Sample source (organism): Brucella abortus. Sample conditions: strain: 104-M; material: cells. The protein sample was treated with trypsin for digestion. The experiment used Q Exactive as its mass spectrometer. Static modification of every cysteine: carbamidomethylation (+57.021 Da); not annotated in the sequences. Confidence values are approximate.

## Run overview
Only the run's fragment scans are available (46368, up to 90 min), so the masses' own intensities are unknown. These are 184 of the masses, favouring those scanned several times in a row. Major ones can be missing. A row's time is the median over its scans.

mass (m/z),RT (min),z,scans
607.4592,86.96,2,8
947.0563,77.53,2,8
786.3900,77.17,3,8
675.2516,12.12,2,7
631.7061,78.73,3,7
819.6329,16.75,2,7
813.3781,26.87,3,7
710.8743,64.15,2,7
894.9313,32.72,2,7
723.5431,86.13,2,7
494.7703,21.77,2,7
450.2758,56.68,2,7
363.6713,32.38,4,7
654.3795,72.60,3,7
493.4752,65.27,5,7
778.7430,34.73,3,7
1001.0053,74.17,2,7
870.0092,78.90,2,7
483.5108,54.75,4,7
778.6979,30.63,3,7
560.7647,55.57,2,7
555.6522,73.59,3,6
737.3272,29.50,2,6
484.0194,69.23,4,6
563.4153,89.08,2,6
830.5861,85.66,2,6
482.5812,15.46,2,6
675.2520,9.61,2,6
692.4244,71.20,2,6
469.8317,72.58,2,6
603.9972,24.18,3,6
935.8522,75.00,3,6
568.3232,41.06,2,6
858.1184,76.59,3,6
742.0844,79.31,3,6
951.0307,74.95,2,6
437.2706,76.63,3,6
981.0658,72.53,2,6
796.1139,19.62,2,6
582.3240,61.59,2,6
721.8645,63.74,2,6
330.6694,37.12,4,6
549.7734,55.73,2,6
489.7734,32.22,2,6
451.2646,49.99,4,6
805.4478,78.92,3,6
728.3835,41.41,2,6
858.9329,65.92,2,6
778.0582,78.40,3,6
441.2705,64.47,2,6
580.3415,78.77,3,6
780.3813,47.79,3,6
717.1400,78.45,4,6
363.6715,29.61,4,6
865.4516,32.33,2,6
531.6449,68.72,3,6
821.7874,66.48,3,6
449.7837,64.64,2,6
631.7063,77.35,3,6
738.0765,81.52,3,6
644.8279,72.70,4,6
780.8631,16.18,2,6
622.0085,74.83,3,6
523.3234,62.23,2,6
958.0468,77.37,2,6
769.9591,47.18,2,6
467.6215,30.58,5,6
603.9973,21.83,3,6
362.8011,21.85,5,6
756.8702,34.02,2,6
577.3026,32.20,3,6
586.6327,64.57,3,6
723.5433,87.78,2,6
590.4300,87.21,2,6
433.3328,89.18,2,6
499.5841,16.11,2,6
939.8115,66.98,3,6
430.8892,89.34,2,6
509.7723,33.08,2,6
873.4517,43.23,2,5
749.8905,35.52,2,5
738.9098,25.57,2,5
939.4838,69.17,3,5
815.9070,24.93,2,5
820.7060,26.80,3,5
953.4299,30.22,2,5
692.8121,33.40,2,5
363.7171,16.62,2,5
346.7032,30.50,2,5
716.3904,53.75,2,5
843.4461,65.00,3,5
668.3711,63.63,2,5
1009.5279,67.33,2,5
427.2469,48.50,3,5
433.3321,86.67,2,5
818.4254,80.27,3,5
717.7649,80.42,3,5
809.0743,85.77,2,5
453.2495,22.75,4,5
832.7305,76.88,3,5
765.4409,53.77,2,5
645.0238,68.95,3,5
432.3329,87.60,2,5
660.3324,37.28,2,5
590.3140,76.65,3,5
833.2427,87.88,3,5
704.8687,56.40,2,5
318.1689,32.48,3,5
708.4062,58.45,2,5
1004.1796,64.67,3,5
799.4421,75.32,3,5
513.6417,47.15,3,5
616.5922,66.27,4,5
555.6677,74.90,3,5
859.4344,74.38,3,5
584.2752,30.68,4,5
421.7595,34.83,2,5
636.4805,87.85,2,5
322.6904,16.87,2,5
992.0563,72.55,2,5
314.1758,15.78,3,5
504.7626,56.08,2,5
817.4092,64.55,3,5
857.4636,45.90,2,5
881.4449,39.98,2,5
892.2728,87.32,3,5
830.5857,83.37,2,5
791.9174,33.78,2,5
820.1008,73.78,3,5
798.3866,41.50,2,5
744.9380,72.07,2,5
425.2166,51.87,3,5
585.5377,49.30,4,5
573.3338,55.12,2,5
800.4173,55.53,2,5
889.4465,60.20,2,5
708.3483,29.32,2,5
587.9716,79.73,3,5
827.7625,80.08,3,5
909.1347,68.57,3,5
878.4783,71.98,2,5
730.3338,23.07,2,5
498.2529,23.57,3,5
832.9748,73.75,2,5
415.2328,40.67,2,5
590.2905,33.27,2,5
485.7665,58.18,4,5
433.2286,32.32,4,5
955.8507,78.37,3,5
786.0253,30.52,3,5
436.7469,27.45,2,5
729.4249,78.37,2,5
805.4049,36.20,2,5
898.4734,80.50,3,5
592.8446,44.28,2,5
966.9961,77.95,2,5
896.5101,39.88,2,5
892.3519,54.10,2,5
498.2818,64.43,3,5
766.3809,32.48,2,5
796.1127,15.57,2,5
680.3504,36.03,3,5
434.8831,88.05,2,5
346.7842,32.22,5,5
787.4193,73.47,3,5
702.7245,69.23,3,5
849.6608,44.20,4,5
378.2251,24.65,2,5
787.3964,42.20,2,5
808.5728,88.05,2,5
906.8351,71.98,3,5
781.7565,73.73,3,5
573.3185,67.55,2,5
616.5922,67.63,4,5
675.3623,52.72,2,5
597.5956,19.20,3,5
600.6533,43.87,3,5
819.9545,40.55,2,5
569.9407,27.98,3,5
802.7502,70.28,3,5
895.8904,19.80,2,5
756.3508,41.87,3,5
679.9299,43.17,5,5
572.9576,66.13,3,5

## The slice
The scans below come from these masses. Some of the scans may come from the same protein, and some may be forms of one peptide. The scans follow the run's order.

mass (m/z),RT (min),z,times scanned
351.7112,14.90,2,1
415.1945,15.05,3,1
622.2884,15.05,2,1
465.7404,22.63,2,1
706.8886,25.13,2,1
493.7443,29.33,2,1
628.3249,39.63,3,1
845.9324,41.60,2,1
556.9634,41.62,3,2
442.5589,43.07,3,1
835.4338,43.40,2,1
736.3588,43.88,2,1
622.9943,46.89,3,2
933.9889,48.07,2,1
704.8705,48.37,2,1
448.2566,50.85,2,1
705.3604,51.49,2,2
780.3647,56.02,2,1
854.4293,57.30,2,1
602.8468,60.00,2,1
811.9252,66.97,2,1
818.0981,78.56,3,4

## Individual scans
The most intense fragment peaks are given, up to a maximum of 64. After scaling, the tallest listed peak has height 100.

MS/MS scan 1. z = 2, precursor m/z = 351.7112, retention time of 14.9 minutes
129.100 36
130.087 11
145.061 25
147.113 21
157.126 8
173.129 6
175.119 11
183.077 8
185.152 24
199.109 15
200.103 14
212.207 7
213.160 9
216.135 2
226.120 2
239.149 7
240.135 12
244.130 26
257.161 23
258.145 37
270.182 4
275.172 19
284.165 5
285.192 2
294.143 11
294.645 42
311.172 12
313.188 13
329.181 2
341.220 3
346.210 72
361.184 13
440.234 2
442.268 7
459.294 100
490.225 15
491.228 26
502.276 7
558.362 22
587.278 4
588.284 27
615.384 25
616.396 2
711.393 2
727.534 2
Top candidate: SGVIAQK
Probability correct: 0.99
Identified fragments: y4 at 459.294, y3 at 346.210, y2-NH3 at 258.145, b3 at 244.130, y6 at 615.384, b2 at 145.061, y2-H2O at 257.161, y5 at 558.362, y1 at 147.113, y2 at 275.172, AQ internal at 200.103, IAQ internal at 313.188, y1-NH3 at 130.087, VI internal at 213.160, y4-NH3 at 442.268, GVI internal at 270.182, GVIA internal at 341.220, b3-H2O at 226.120, y3-NH3 at 329.181, a3 at 216.135

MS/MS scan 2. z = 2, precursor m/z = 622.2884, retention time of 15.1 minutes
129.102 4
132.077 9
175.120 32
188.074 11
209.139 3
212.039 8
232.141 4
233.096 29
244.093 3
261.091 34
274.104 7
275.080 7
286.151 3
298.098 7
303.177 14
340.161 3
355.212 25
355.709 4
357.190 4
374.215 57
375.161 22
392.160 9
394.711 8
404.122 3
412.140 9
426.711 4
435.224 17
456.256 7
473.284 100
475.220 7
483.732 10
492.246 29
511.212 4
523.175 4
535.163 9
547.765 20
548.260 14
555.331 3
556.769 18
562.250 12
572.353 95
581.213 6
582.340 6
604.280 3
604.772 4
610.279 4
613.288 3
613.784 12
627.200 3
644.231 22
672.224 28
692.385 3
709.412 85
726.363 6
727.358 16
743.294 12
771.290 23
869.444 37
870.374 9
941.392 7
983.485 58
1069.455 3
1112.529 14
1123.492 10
Top candidate: MENCHVVAQR
Probability correct: 0.99
Identified fragments: y4 at 473.284, y5 at 572.353, y6 at 709.412, y8 at 983.485, y3 at 374.215, y7 at 869.444, b2 at 261.091, y1 at 175.120, a2 at 233.096, y8++ at 492.246, b5 at 672.224, y6++ at 355.212, b6 at 771.290, a5 at 644.231, y9-H2O++ at 547.765, y9++ at 556.769, y7++ at 435.224, y9-NH3++ at 548.260, y9 at 1112.529, y2 at 303.177, a6 at 743.294, y8-NH3++ at 483.732, NCH internal at 412.140, b4 at 535.163, b8 at 941.392, NC internal at 275.080, CH internal at 298.098, y4-NH3 at 456.256, y3-NH3 at 357.190, y7-NH3++ at 426.711, NCHV internal at 511.212, y6-NH3 at 692.385, EN internal at 244.093, ENC internal at 404.122, precursor-H2O++ at 613.288, y2-NH3 at 286.151, y5-NH3 at 555.331, b9 at 1069.455

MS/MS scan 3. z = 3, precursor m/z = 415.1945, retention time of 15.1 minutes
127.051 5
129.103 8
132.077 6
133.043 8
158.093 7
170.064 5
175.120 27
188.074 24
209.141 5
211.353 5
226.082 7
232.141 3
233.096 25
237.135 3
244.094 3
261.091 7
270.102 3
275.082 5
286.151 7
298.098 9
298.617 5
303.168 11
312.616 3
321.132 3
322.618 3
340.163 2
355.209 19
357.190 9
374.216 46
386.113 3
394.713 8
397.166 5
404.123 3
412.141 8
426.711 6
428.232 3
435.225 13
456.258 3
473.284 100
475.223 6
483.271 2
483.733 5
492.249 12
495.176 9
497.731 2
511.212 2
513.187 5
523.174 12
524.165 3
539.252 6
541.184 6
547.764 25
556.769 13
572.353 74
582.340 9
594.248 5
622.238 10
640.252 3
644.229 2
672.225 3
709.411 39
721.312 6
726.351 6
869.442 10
Same neutral mass as scan 2, at another charge and at about the same time. Recurring here: scan 2's y4, y5, y6, y6++, y7, y7++, y8++ and y9++.
Top candidate: MENCHVVAQR
Probability correct: 0.99
Identified fragments: y4 at 473.284, y5 at 572.353, y3 at 374.216, y6 at 709.411, y1 at 175.120, y9-H2O++ at 547.764, a2 at 233.096, y6++ at 355.209, y9++ at 556.769, y7++ at 435.225, y8++ at 492.249, y7 at 869.442, CH internal at 298.098, y3-NH3 at 357.190, imm C(cam) at 133.043, NCH internal at 412.141, y2-NH3 at 286.151, EN-H2O internal at 226.082, y1-NH3 at 158.093, b2 at 261.091, ENCH internal at 541.184, y7-NH3++ at 426.711, y8-NH3++ at 483.733, CHV internal at 397.166, HV-CO internal at 209.141, NC internal at 275.082, CH-CO internal at 270.102, EN internal at 244.094, HV internal at 237.135, ENC-H2O internal at 386.113, y4-NH3 at 456.258, b5 at 672.225, ENC internal at 404.123, NCHV internal at 511.212, a5 at 644.229

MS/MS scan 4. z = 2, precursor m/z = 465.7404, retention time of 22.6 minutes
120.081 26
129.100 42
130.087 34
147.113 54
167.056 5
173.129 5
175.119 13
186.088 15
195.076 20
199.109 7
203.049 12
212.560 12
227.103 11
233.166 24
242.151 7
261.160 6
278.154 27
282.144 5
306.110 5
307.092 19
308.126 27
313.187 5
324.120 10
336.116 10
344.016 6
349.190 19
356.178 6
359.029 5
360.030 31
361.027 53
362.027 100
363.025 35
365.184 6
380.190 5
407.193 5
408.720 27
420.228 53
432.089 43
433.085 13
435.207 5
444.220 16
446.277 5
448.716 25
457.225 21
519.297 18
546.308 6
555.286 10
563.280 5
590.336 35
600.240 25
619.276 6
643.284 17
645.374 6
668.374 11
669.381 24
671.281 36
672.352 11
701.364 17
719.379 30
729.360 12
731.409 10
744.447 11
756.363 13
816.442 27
Top candidate: NPEAVAAMK
Probability correct: 0.99
Identified fragments: y1 at 147.113, y4 at 420.228, y6 at 590.336, y1-NH3 at 130.087, y7 at 719.379, y2 at 278.154, y8++ at 408.720, y8 at 816.442, precursor-NH3++ at 457.225, b2-NH3 at 195.076, y3 at 349.190, y5 at 519.297, y7-H2O at 701.364, b3-NH3 at 324.120, AVA internal at 242.151, AVAA internal at 313.187

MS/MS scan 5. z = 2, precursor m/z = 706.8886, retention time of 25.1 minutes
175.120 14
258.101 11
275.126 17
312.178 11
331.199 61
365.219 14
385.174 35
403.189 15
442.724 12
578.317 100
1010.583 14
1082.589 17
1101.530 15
Top candidate: HHQPVVADVVPSK
Probability correct: 0.90
Identified fragments: y3 at 331.199, b3-H2O at 385.174, b2 at 275.126, b10 at 1082.589, b3 at 403.189, y10 at 1010.583, b8++ at 442.724

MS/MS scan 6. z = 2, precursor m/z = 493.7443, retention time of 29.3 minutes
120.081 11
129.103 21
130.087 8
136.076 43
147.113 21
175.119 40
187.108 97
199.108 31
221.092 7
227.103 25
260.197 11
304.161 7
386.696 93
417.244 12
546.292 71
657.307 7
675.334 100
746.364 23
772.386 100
Top candidate: DVPEEIER
Probability correct: 0.99
Identified fragments: y6 at 772.386, y5 at 675.334, a2 at 187.108, y6++ at 386.696, y4 at 546.292, y1 at 175.119, PE-CO internal at 199.108, PE internal at 227.103, y3 at 417.244, y2 at 304.161

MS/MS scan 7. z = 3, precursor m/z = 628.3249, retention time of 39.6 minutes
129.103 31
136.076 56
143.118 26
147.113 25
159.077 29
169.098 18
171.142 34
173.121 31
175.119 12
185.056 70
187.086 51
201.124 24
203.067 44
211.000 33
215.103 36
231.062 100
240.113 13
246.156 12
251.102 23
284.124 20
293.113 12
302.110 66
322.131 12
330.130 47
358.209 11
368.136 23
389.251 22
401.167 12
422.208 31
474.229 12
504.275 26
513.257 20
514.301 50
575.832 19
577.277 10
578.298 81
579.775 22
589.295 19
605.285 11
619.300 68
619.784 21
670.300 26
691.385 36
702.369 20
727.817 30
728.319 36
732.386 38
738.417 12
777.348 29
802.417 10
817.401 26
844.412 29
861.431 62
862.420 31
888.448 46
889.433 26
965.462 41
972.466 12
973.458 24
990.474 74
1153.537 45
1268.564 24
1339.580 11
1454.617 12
Top candidate: TVEKN[+0.9840]GYTAVQLGVGM[+15.9949]AK
Probability correct: 0.75
Competing matches: anything else (0.25)
Identified fragments: y6 at 578.298, imm Y at 136.076, y6-CH4SO at 514.301, b9 at 965.462, y7 at 691.385, y4 at 422.208, y1-H2O at 129.103, y1 at 147.113, b2 at 201.124, b9-H2O++ at 474.229, y4-CH4SO at 358.209, y8-NH3 at 802.417

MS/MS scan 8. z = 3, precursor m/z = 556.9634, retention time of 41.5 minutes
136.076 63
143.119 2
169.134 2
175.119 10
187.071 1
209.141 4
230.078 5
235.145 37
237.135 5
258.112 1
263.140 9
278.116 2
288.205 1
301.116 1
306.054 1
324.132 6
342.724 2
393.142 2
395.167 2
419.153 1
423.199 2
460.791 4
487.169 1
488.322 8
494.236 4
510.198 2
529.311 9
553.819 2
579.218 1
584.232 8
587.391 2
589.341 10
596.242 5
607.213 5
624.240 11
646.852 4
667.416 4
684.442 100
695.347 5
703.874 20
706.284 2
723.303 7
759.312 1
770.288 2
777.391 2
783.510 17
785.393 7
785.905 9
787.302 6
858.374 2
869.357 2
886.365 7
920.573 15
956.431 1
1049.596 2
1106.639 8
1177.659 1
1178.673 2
Top candidate: VYNDAGEHVPVTVLR
Probability correct: 0.99
Identified fragments: y6 at 684.442, imm Y at 136.076, a2 at 235.145, y13++ at 703.874, y7 at 783.510, y8 at 920.573, y1 at 175.119, y11++ at 589.341, b2 at 263.140, y4 at 488.322, y10 at 1106.639, b8 at 886.365, y14++ at 785.393, GEH internal at 324.132, y13-NH3++ at 695.347, ND internal at 230.078, HV internal at 237.135, y6-NH3 at 667.416, HV-CO internal at 209.141, y8++ at 460.791, y12++ at 646.852, y6++ at 342.724, AGEH internal at 395.167, a8 at 858.374, y10++ at 553.819, YND internal at 393.142, y5 at 587.391, YN internal at 278.116, b8-NH3 at 869.357, GEHV internal at 423.199, y9 at 1049.596, y11 at 1177.659, NDA internal at 301.116, y2 at 288.205, DA internal at 187.071

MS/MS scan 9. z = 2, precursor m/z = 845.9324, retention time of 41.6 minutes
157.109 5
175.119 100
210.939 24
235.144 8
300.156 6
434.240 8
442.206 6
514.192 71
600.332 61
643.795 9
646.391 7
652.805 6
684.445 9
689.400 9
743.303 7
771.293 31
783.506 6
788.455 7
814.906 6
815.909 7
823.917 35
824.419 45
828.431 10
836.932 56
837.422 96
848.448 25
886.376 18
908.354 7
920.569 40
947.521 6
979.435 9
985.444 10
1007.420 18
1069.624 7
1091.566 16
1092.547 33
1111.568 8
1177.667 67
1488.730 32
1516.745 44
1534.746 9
Top candidate: VYNDAGEHVPVTVLR and a sodium ion in place of a proton (+21.982 Da), position not fixed by the fragments
Probability correct: 0.40
Competing matches: anything else (0.60)
Identified fragments: y1 at 175.119, precursor-NH3++ at 837.422, b4 at 514.192, y11 at 1177.667, precursor-H2O++ at 836.932, b14 at 1516.745, y8 at 920.569, b7 at 771.293, b9 at 1007.420, y6 at 684.445, b12-H2O++ at 643.795, a2 at 235.144, a7 at 743.303, b8 at 908.354, b12++ at 652.805, y7 at 783.506, y1-H2O at 157.109

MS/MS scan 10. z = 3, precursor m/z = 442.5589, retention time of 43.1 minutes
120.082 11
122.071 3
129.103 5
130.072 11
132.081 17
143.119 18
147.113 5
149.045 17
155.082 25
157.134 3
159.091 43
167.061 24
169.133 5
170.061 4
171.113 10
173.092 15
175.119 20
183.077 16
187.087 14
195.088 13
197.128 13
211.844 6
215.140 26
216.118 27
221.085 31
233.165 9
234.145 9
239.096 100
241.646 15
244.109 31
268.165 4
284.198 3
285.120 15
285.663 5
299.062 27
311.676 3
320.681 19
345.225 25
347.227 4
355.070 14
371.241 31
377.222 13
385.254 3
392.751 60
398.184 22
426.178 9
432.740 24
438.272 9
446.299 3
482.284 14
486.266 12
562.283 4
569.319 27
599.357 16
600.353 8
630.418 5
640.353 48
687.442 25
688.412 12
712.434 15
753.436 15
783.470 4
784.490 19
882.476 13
Top candidate: EAGWEIASHGLR
Probability correct: 0.99
Identified fragments: y6 at 640.353, imm W at 159.091, y5 at 569.319, y3 at 345.225, y8-H2O++ at 432.740, y1 at 175.119, y6++ at 320.681, b2-H2O at 183.077, a2 at 173.092, y4++ at 241.646, y7 at 753.436, y4 at 482.284, y8 at 882.476, y7++ at 377.222, b4-H2O at 426.178, y6-H2O++ at 311.676
Probably mixed in: VPGLAVISK/2 at m/z 442.29, with y1 at 147.113, b2 at 197.128, y2 at 234.145, y3 at 347.227, b5 at 438.272, y4 at 446.299, y6 at 630.418, y7 at 687.442, y8 at 784.490

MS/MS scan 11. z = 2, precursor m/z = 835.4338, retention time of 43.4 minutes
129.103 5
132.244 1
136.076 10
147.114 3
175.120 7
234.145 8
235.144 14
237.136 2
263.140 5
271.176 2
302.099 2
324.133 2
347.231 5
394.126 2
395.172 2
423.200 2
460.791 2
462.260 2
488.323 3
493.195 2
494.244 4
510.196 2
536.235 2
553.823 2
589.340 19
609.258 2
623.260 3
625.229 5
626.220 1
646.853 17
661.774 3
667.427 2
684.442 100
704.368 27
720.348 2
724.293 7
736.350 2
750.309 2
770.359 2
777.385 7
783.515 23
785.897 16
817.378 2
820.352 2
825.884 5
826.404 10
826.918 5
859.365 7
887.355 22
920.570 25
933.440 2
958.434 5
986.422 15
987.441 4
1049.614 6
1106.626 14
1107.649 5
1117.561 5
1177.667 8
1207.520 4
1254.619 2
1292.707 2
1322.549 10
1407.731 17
Relative to scan 8, this peptide measures about 0.98 Da heavier. Recurring here: that scan's y8, y8++, y9, y10, y10++, y11, y11++ and y12++. Shifted by that mass, divided by the ion's charge: that scan's b8 to 887.355, y13++ to 704.368, y14++ to 785.897.
Top candidate: VYN[+0.9840]DAGEHVPVTVLR
Probability correct: 0.99
Identified fragments: y6 at 684.442, y13++ at 704.368, y8 at 920.570, y7 at 783.515, b8 at 887.355, y11++ at 589.340, y12++ at 646.853, y13 at 1407.731, y14++ at 785.897, b9 at 986.422, a2 at 235.144, y10 at 1106.626, imm Y at 136.076, y11 at 1177.667, y1 at 175.120, y14-NH3++ at 777.385, a8 at 859.365, y9 at 1049.614, a9 at 958.434, precursor-NH3++ at 826.918, b2 at 263.140, y4 at 488.323, y12 at 1292.707, y8++ at 460.791, N[+0.9840]DA internal at 302.099, b4 at 493.195, HV internal at 237.136, YN[+0.9840]D internal at 394.126, y10++ at 553.823, GEHV internal at 423.200, y2-NH3 at 271.176, GEH internal at 324.133, AGEH internal at 395.172

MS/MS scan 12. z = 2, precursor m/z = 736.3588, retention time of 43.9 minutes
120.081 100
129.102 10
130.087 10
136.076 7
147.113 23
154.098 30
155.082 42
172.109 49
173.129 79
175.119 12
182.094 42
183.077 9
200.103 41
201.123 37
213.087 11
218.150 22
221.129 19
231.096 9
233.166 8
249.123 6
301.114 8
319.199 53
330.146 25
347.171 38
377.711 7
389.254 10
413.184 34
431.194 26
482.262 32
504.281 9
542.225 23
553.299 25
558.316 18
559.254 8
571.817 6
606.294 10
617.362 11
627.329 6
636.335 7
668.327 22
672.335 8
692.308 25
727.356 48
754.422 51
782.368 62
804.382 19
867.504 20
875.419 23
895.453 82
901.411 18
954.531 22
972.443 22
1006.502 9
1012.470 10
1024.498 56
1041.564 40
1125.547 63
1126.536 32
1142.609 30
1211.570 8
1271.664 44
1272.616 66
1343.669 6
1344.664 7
Top candidate: QAFTELNDAYTAK
Probability correct: 0.99
Identified fragments: imm F at 120.081, y8 at 895.453, y11 at 1272.616, y10 at 1125.547, y7 at 782.368, y9 at 1024.498, y3 at 319.199, a2 at 172.109, precursor-H2O++ at 727.356, b2-H2O at 182.094, b2 at 200.103, b3 at 347.171, y2-NH3 at 201.123, y4 at 482.262, b4-NH3 at 431.194, b3-NH3 at 330.146, y5 at 553.299, y1 at 147.113, y2 at 218.150, b9-H2O at 972.443, y6 at 668.327, FT-CO internal at 221.129, b7 at 804.382, b8-H2O at 901.411, TE-H2O internal at 213.087, y1-H2O at 129.102, y1-NH3 at 130.087, TE internal at 231.096, b2-NH3 at 183.077, NDA internal at 301.114, b5-H2O at 559.254, y12++ at 672.335, imm Y at 136.076, FT internal at 249.123
Probably mixed in: SIETSSIHLDTIR/2 at m/z 736.39, with y1 at 175.119, y3 at 389.254, y4 at 504.281, y5 at 617.362, y6 at 754.422, y7 at 867.504, y9 at 1041.564, y11 at 1271.664

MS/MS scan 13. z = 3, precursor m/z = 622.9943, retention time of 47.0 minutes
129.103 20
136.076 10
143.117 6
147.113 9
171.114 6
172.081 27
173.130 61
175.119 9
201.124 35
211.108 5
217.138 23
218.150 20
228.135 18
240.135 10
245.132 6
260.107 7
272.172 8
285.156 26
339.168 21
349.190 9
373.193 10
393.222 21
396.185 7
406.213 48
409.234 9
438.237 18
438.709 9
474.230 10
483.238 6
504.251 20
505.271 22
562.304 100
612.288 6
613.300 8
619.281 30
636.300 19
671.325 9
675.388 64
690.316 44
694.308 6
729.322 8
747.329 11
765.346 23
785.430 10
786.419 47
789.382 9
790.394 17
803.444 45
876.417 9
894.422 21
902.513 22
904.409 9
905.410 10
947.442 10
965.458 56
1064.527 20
Top candidate: TVEKN[+0.9840]GYTAVQLGVGMAK
Probability correct: 0.90
Identified fragments: y6 at 562.304, y7 at 675.388, a2 at 173.130, b9 at 965.458, y4 at 406.213, y8-NH3 at 786.419, y8 at 803.444, b2 at 201.124, y9 at 902.513, b8 at 894.422, y1-H2O at 129.103, b10 at 1064.527, y2 at 218.150, VQ internal at 228.135, b9-H2O++ at 474.230, imm Y at 136.076, b9-H2O at 947.442, y1 at 147.113, y3 at 349.190, b8-H2O at 876.417, b8-H2O++ at 438.709, GMA internal at 260.107, b9++ at 483.238, AV internal at 171.114, AV-CO internal at 143.117

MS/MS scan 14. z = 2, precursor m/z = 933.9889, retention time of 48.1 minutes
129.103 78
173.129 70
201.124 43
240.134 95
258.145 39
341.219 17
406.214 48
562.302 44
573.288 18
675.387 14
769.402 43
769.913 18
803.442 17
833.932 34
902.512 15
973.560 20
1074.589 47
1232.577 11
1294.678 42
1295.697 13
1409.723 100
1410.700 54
The same neutral mass as scan 13, at another charge. Shared peaks include scan 13's b2, y4, y6, y7, y8 and y9.
Top candidate: TVEKN[+0.9840]GYTAVQLGVGMAK
Probability correct: 0.99
Identified fragments: y14 at 1409.723, EK-H2O internal at 240.134, y1-H2O at 129.103, a2 at 173.129, y4 at 406.214, y11 at 1074.589, y6 at 562.302, y15++ at 769.402, b2 at 201.124, y13 at 1294.678, EK internal at 258.145, y16++ at 833.932, y10 at 973.560, b5 at 573.288, y8 at 803.442, VQL internal at 341.219, y9 at 902.512, y7 at 675.387

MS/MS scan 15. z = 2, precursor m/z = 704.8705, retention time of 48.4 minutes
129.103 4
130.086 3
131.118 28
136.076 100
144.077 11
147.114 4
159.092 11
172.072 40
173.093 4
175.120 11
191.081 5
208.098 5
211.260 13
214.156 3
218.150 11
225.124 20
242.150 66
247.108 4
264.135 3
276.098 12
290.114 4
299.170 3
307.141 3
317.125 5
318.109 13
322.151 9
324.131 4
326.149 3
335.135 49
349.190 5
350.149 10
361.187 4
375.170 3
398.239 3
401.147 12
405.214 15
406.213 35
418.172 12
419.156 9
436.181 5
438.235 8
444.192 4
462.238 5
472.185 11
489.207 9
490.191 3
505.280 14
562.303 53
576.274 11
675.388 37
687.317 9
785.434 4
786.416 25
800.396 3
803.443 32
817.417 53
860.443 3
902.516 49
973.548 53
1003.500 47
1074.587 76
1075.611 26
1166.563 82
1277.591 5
Relative to scan 13, the neutral mass is about 458.23 Da lighter. The peaks in common include scan 13's y1, y2, y3, y4, y6, y7, y8 and y9. Shifted by that mass: that scan's b8 to 436.181 (b4 here).
Top candidate: NGYTAVQLGVGMAK
Probability correct: 0.99
Identified fragments: imm Y at 136.076, y11 at 1074.587, y10 at 973.548, y6 at 562.303, b3 at 335.135, y9 at 902.516, b2 at 172.072, y7 at 675.388, y4 at 406.213, y8 at 803.443, y8-NH3 at 786.416, y5 at 505.280, b3-NH3 at 318.109, b4-H2O at 418.172, y2 at 218.150, a2 at 144.077, b4-NH3 at 419.156, b5-H2O at 489.207, b3-H2O at 317.125, b4 at 436.181, y3 at 349.190, y1-H2O at 129.103, y1 at 147.114, TA internal at 173.093, b5-NH3 at 490.191, y1-NH3 at 130.086, a3 at 307.141, AVQ internal at 299.170, VQLG internal at 398.239
Probably mixed in: LQYWLQNTGER/2 at m/z 704.36, with y1 at 175.120, b2 at 242.150, b3 at 405.214, y5 at 576.274, y7 at 817.417, y8 at 1003.500, y9 at 1166.563

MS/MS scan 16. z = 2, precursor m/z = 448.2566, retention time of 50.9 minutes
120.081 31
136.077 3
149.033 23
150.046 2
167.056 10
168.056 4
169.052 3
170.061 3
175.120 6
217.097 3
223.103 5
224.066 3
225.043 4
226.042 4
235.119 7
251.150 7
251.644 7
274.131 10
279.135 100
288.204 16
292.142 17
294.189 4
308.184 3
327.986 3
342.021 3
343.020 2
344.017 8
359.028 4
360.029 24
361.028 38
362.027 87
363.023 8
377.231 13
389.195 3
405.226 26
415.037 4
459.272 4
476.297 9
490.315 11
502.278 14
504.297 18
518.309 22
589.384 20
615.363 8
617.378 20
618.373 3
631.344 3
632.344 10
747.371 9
Top candidate: GPHLIVPY
Probability correct: 0.90
Identified fragments: y2 at 279.135, b4 at 405.226, b5 at 518.309, b6 at 617.378, a6 at 589.384, b3 at 292.142, a4 at 377.231, a5 at 490.315, b3-H2O at 274.131, imm Y at 136.077

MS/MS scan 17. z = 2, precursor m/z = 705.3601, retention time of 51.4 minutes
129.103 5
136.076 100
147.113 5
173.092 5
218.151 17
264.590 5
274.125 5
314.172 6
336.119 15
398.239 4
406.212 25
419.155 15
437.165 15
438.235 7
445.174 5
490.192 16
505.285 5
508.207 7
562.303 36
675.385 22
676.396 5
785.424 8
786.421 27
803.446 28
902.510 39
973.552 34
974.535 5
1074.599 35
Compared with scan 15, this peptide measures about 0.98 Da heavier. The peaks in common include scan 15's y4, y5, y6, y7, y8, y9, y10 and y11. Shifted by that mass: scan 15's b3 to 336.119, b4 to 437.165.
Top candidate: N[+0.9840]GYTAVQLGVGMAK
Probability correct: 0.99
Identified fragments: imm Y at 136.076, y9 at 902.510, y6 at 562.303, y11 at 1074.599, y10 at 973.552, y8 at 803.446, y8-NH3 at 786.421, y4 at 406.212, y7 at 675.385, y2 at 218.151, b5-H2O at 490.192, b4-H2O at 419.155, b3 at 336.119, b4 at 437.165, b5 at 508.207, y5 at 505.285, y1 at 147.113, TA internal at 173.092, y1-H2O at 129.103, VQLG internal at 398.239

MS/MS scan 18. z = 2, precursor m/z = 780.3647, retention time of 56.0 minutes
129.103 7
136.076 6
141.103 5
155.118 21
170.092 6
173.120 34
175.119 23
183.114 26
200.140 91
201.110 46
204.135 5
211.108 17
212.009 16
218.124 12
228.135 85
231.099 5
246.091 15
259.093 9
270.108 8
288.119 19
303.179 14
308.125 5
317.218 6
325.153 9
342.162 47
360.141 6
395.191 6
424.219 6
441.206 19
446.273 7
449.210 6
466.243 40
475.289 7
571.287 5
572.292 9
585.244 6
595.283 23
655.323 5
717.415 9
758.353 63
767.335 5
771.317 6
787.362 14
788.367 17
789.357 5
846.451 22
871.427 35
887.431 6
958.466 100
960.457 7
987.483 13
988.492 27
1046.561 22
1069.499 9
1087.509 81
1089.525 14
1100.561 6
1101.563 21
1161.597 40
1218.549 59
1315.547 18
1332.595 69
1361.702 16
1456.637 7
Top candidate: NLNMESIYEYGAR
Probability correct: 0.99
Identified fragments: y8 at 958.466, a2 at 200.140, b2 at 228.135, y9 at 1087.509, y11 at 1332.595, y6 at 758.353, y10 at 1218.549, y4 at 466.243, y7 at 871.427, y5 at 595.283, y1 at 175.119, b2-NH3 at 211.108, NM internal at 246.091, y3 at 303.179, b3-NH3 at 325.153, y9-H2O at 1069.499, imm Y at 136.076
Probably mixed in: EETVLTVSEFGYGK/2 at m/z 779.89, with y2 at 204.135, b2 at 259.093, b3 at 360.141, y4 at 424.219, y5 at 571.287, b5 at 572.292, y7 at 787.362, y9 at 987.483, b9 at 988.492, y10 at 1100.561

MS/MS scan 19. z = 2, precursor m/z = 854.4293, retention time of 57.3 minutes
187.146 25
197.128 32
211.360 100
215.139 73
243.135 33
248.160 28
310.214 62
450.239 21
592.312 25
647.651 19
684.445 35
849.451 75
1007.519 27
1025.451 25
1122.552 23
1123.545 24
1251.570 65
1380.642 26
Top candidate: LTLEEDSASGLAAAMTK
Probability correct: 0.99
Identified fragments: y9 at 849.451, b2 at 215.139, b3-H2O at 310.214, LE internal at 243.135, b2-H2O at 197.128, y2 at 248.160, y11 at 1007.519, y14 at 1380.642, y6 at 592.312, a2 at 187.146, y12 M+1 at 1123.545, y12 at 1122.552, y4 at 450.239

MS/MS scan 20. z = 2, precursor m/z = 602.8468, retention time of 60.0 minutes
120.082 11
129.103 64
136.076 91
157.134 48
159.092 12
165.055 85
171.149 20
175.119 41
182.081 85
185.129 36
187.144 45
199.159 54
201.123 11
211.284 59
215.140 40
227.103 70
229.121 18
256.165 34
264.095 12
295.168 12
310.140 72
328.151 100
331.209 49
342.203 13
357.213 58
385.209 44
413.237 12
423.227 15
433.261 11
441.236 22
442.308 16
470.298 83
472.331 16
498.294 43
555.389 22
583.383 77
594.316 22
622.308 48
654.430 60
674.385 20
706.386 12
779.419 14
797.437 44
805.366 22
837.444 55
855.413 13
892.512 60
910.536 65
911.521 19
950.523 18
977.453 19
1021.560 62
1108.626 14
Top candidate: LKDILPETLY
Probability correct: 0.99
Identified fragments: PET internal at 328.151, imm Y at 136.076, y1 at 182.081, b4 at 470.298, b5 at 583.383, PET-H2O internal at 310.140, b8-H2O at 892.512, b3 at 357.213, y5 at 622.308, LPET internal at 441.236, a5 at 555.389, DIL internal at 342.203, y2 at 295.168

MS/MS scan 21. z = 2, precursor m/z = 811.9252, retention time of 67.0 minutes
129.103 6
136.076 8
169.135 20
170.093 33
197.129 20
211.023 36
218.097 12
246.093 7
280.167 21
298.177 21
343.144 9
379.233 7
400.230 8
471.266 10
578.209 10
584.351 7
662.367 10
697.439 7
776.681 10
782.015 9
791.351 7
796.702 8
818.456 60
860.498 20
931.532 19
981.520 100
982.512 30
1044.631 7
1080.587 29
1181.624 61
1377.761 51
Top candidate: NMPVTVYGVTLAMAR
Probability correct: 0.99
Identified fragments: y9 at 981.520, y8 at 818.456, y13 at 1377.761, y10 at 1080.587, PVT-H2O internal at 280.167, PVT internal at 298.177, PV internal at 197.129, PV-CO internal at 169.135, a2 at 218.097, y6 at 662.367, b3 at 343.144, imm Y at 136.076, b2 at 246.093

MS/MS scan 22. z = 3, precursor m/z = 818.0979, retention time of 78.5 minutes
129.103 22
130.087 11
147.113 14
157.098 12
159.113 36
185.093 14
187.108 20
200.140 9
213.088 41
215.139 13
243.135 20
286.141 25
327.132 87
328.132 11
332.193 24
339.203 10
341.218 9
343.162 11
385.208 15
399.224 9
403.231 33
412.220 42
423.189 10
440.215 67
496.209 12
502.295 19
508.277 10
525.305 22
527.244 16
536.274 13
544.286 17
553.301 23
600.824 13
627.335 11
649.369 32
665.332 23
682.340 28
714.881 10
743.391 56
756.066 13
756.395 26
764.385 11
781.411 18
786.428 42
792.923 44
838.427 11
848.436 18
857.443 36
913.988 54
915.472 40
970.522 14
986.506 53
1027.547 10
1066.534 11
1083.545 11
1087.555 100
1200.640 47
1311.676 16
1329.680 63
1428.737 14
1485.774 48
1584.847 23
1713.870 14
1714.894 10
Top candidate: VSPDNLLEVGVEITAEHFVAGQK
Probability correct: 0.99
Identified fragments: y10 at 1087.555, PDN internal at 327.132, PDNL internal at 440.215, y12 at 1329.680, y14++ at 743.391, y17++ at 913.988, y9 at 986.506, y14 at 1485.774, y11 at 1200.640, y15++ at 792.923, y7 at 786.428, PD internal at 213.088, y8 at 915.472, a2 at 159.113, y16++ at 857.443, y4 at 403.231, y6 at 649.369, PDNLLE internal at 682.340, y21+++ M+1 at 756.395, EVG internal at 286.141, y3 at 332.193, PDNLL internal at 553.301, y15 at 1584.847, y1-H2O at 129.103, LE internal at 243.135, b2 at 187.108, y5 at 502.295, y16-H2O++ at 848.436, y10++ at 544.286, y12-H2O at 1311.676, y7-NH3++ at 385.208, y1 at 147.113, SP internal at 185.093, y18++ at 970.522, y16 at 1713.870, y13 at 1428.737, y11++ at 600.824, IT internal at 215.139, y21+++ at 756.066, VG internal at 157.098, b5-NH3 at 496.209, DNL internal at 343.162, y1-NH3 at 130.087, y13++ at 714.881, y19++ at 1027.547, NLL internal at 341.218, LEVG internal at 399.224

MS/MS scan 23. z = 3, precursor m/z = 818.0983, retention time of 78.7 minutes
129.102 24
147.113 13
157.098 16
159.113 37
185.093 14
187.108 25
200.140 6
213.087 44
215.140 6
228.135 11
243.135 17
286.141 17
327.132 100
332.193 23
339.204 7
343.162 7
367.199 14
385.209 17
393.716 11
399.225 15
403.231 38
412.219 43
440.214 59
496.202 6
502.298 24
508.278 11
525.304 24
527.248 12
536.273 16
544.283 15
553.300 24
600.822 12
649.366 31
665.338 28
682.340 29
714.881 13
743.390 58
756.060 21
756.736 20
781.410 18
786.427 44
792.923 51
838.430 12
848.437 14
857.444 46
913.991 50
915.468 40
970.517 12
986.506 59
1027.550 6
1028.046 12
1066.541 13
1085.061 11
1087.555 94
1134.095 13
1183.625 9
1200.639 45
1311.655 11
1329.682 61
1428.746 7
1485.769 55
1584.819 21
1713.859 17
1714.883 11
Same precursor as scan 22 and at about the same time. The peaks in common include that scan's y13++, y14, y14++, y15++, y16++, y17++, y19++ and y21+++.
Top candidate: VSPDNLLEVGVEITAEHFVAGQK
Probability correct: 0.99
Identified fragments: PDN internal at 327.132, y10 at 1087.555, y12 at 1329.682, y9 at 986.506, PDNL internal at 440.214, y14++ at 743.390, y14 at 1485.769, y15++ at 792.923, y17++ at 913.991, y16++ at 857.444, y11 at 1200.639, PD internal at 213.087, y7 at 786.427, y8 at 915.468, y4 at 403.231, a2 at 159.113, y6 at 649.366, PDNLLE internal at 682.340, y12++ at 665.338, b2 at 187.108, PDNLL internal at 553.300, y5 at 502.298, y1-H2O at 129.102, y3 at 332.193, y21+++ at 756.060, EVG internal at 286.141, EVGV internal at 385.209, LE internal at 243.135, VG internal at 157.098, LEVG internal at 399.225, y10++ at 544.283, SP internal at 185.093, y16-H2O++ at 848.437, y1 at 147.113, y13++ at 714.881, y19++ M+1 at 1028.046, y11++ at 600.822, y12-H2O at 1311.655, NL internal at 228.135, y7++ at 393.716, y20++ at 1085.061, y13 at 1428.746, DNL internal at 343.162, b5-NH3 at 496.202, IT internal at 215.140, y19++ at 1027.550, NL-CO internal at 200.140

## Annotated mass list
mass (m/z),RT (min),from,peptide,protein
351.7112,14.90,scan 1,SGVIAQK,rplC
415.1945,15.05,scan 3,MENCHVVAQR,rplC
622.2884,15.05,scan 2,MENCHVVAQR,rplC
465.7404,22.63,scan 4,NPEAVAAMK,Chitooligosaccharide deacetylase (Q57F13)
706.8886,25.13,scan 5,HHQPVVADVVPSK,Chitooligosaccharide deacetylase (Q57F13)
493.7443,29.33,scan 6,DVPEEIER,Chitooligosaccharide deacetylase (Q57F13)
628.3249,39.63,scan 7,TVEKN[+0.9840]GYTAVQLGVGM[+15.9949]AK (uncertain),"rplC, if the peptide is right"
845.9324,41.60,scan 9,VYNDAGEHVPVTVLR with a sodium ion in place of a proton (+21.982 Da); the site is not settled (only a guess),"rplC, if the peptide is right"
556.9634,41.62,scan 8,VYNDAGEHVPVTVLR,rplC
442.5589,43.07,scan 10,EAGWEIASHGLR,Chitooligosaccharide deacetylase (Q57F13)
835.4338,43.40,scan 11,VYN[+0.9840]DAGEHVPVTVLR,rplC
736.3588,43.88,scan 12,QAFTELNDAYTAK,Chitooligosaccharide deacetylase (Q57F13)
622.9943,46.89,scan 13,TVEKN[+0.9840]GYTAVQLGVGMAK,rplC
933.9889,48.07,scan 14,TVEKN[+0.9840]GYTAVQLGVGMAK,rplC
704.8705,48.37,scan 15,NGYTAVQLGVGMAK,rplC
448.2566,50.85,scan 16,GPHLIVPY,Chitooligosaccharide deacetylase (Q57F13)
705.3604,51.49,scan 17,N[+0.9840]GYTAVQLGVGMAK,rplC
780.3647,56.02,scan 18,NLNMESIYEYGAR,Chitooligosaccharide deacetylase (Q57F13)
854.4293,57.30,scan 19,LTLEEDSASGLAAAMTK,Chitooligosaccharide deacetylase (Q57F13)
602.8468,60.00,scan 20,LKDILPETLY,Chitooligosaccharide deacetylase (Q57F13)
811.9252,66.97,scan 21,NMPVTVYGVTLAMAR,Chitooligosaccharide deacetylase (Q57F13)
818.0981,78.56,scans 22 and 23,VSPDNLLEVGVEITAEHFVAGQK,rplC

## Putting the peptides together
- Scans 1, 2, 3, 8, 11, 13, 14, 15, 17, 22 and 23: 6 peptides of Large ribosomal subunit protein uL3 (rplC, Q57CQ8). These scans cover residues 3-9, 15-57 and 85-107 of its 237 residues. Scans 7 and 9 may belong here too.
- Scans 4, 5, 6, 10, 12, 16, 18, 19, 20 and 21: 10 peptides of Chitooligosaccharide deacetylase (BruAb1_0373, Q57F13). These scans cover residues 66-78, 92-127, 133-140, 200-207, 297-309, 338-354, 406-418 and 466-475 of its 475 residues.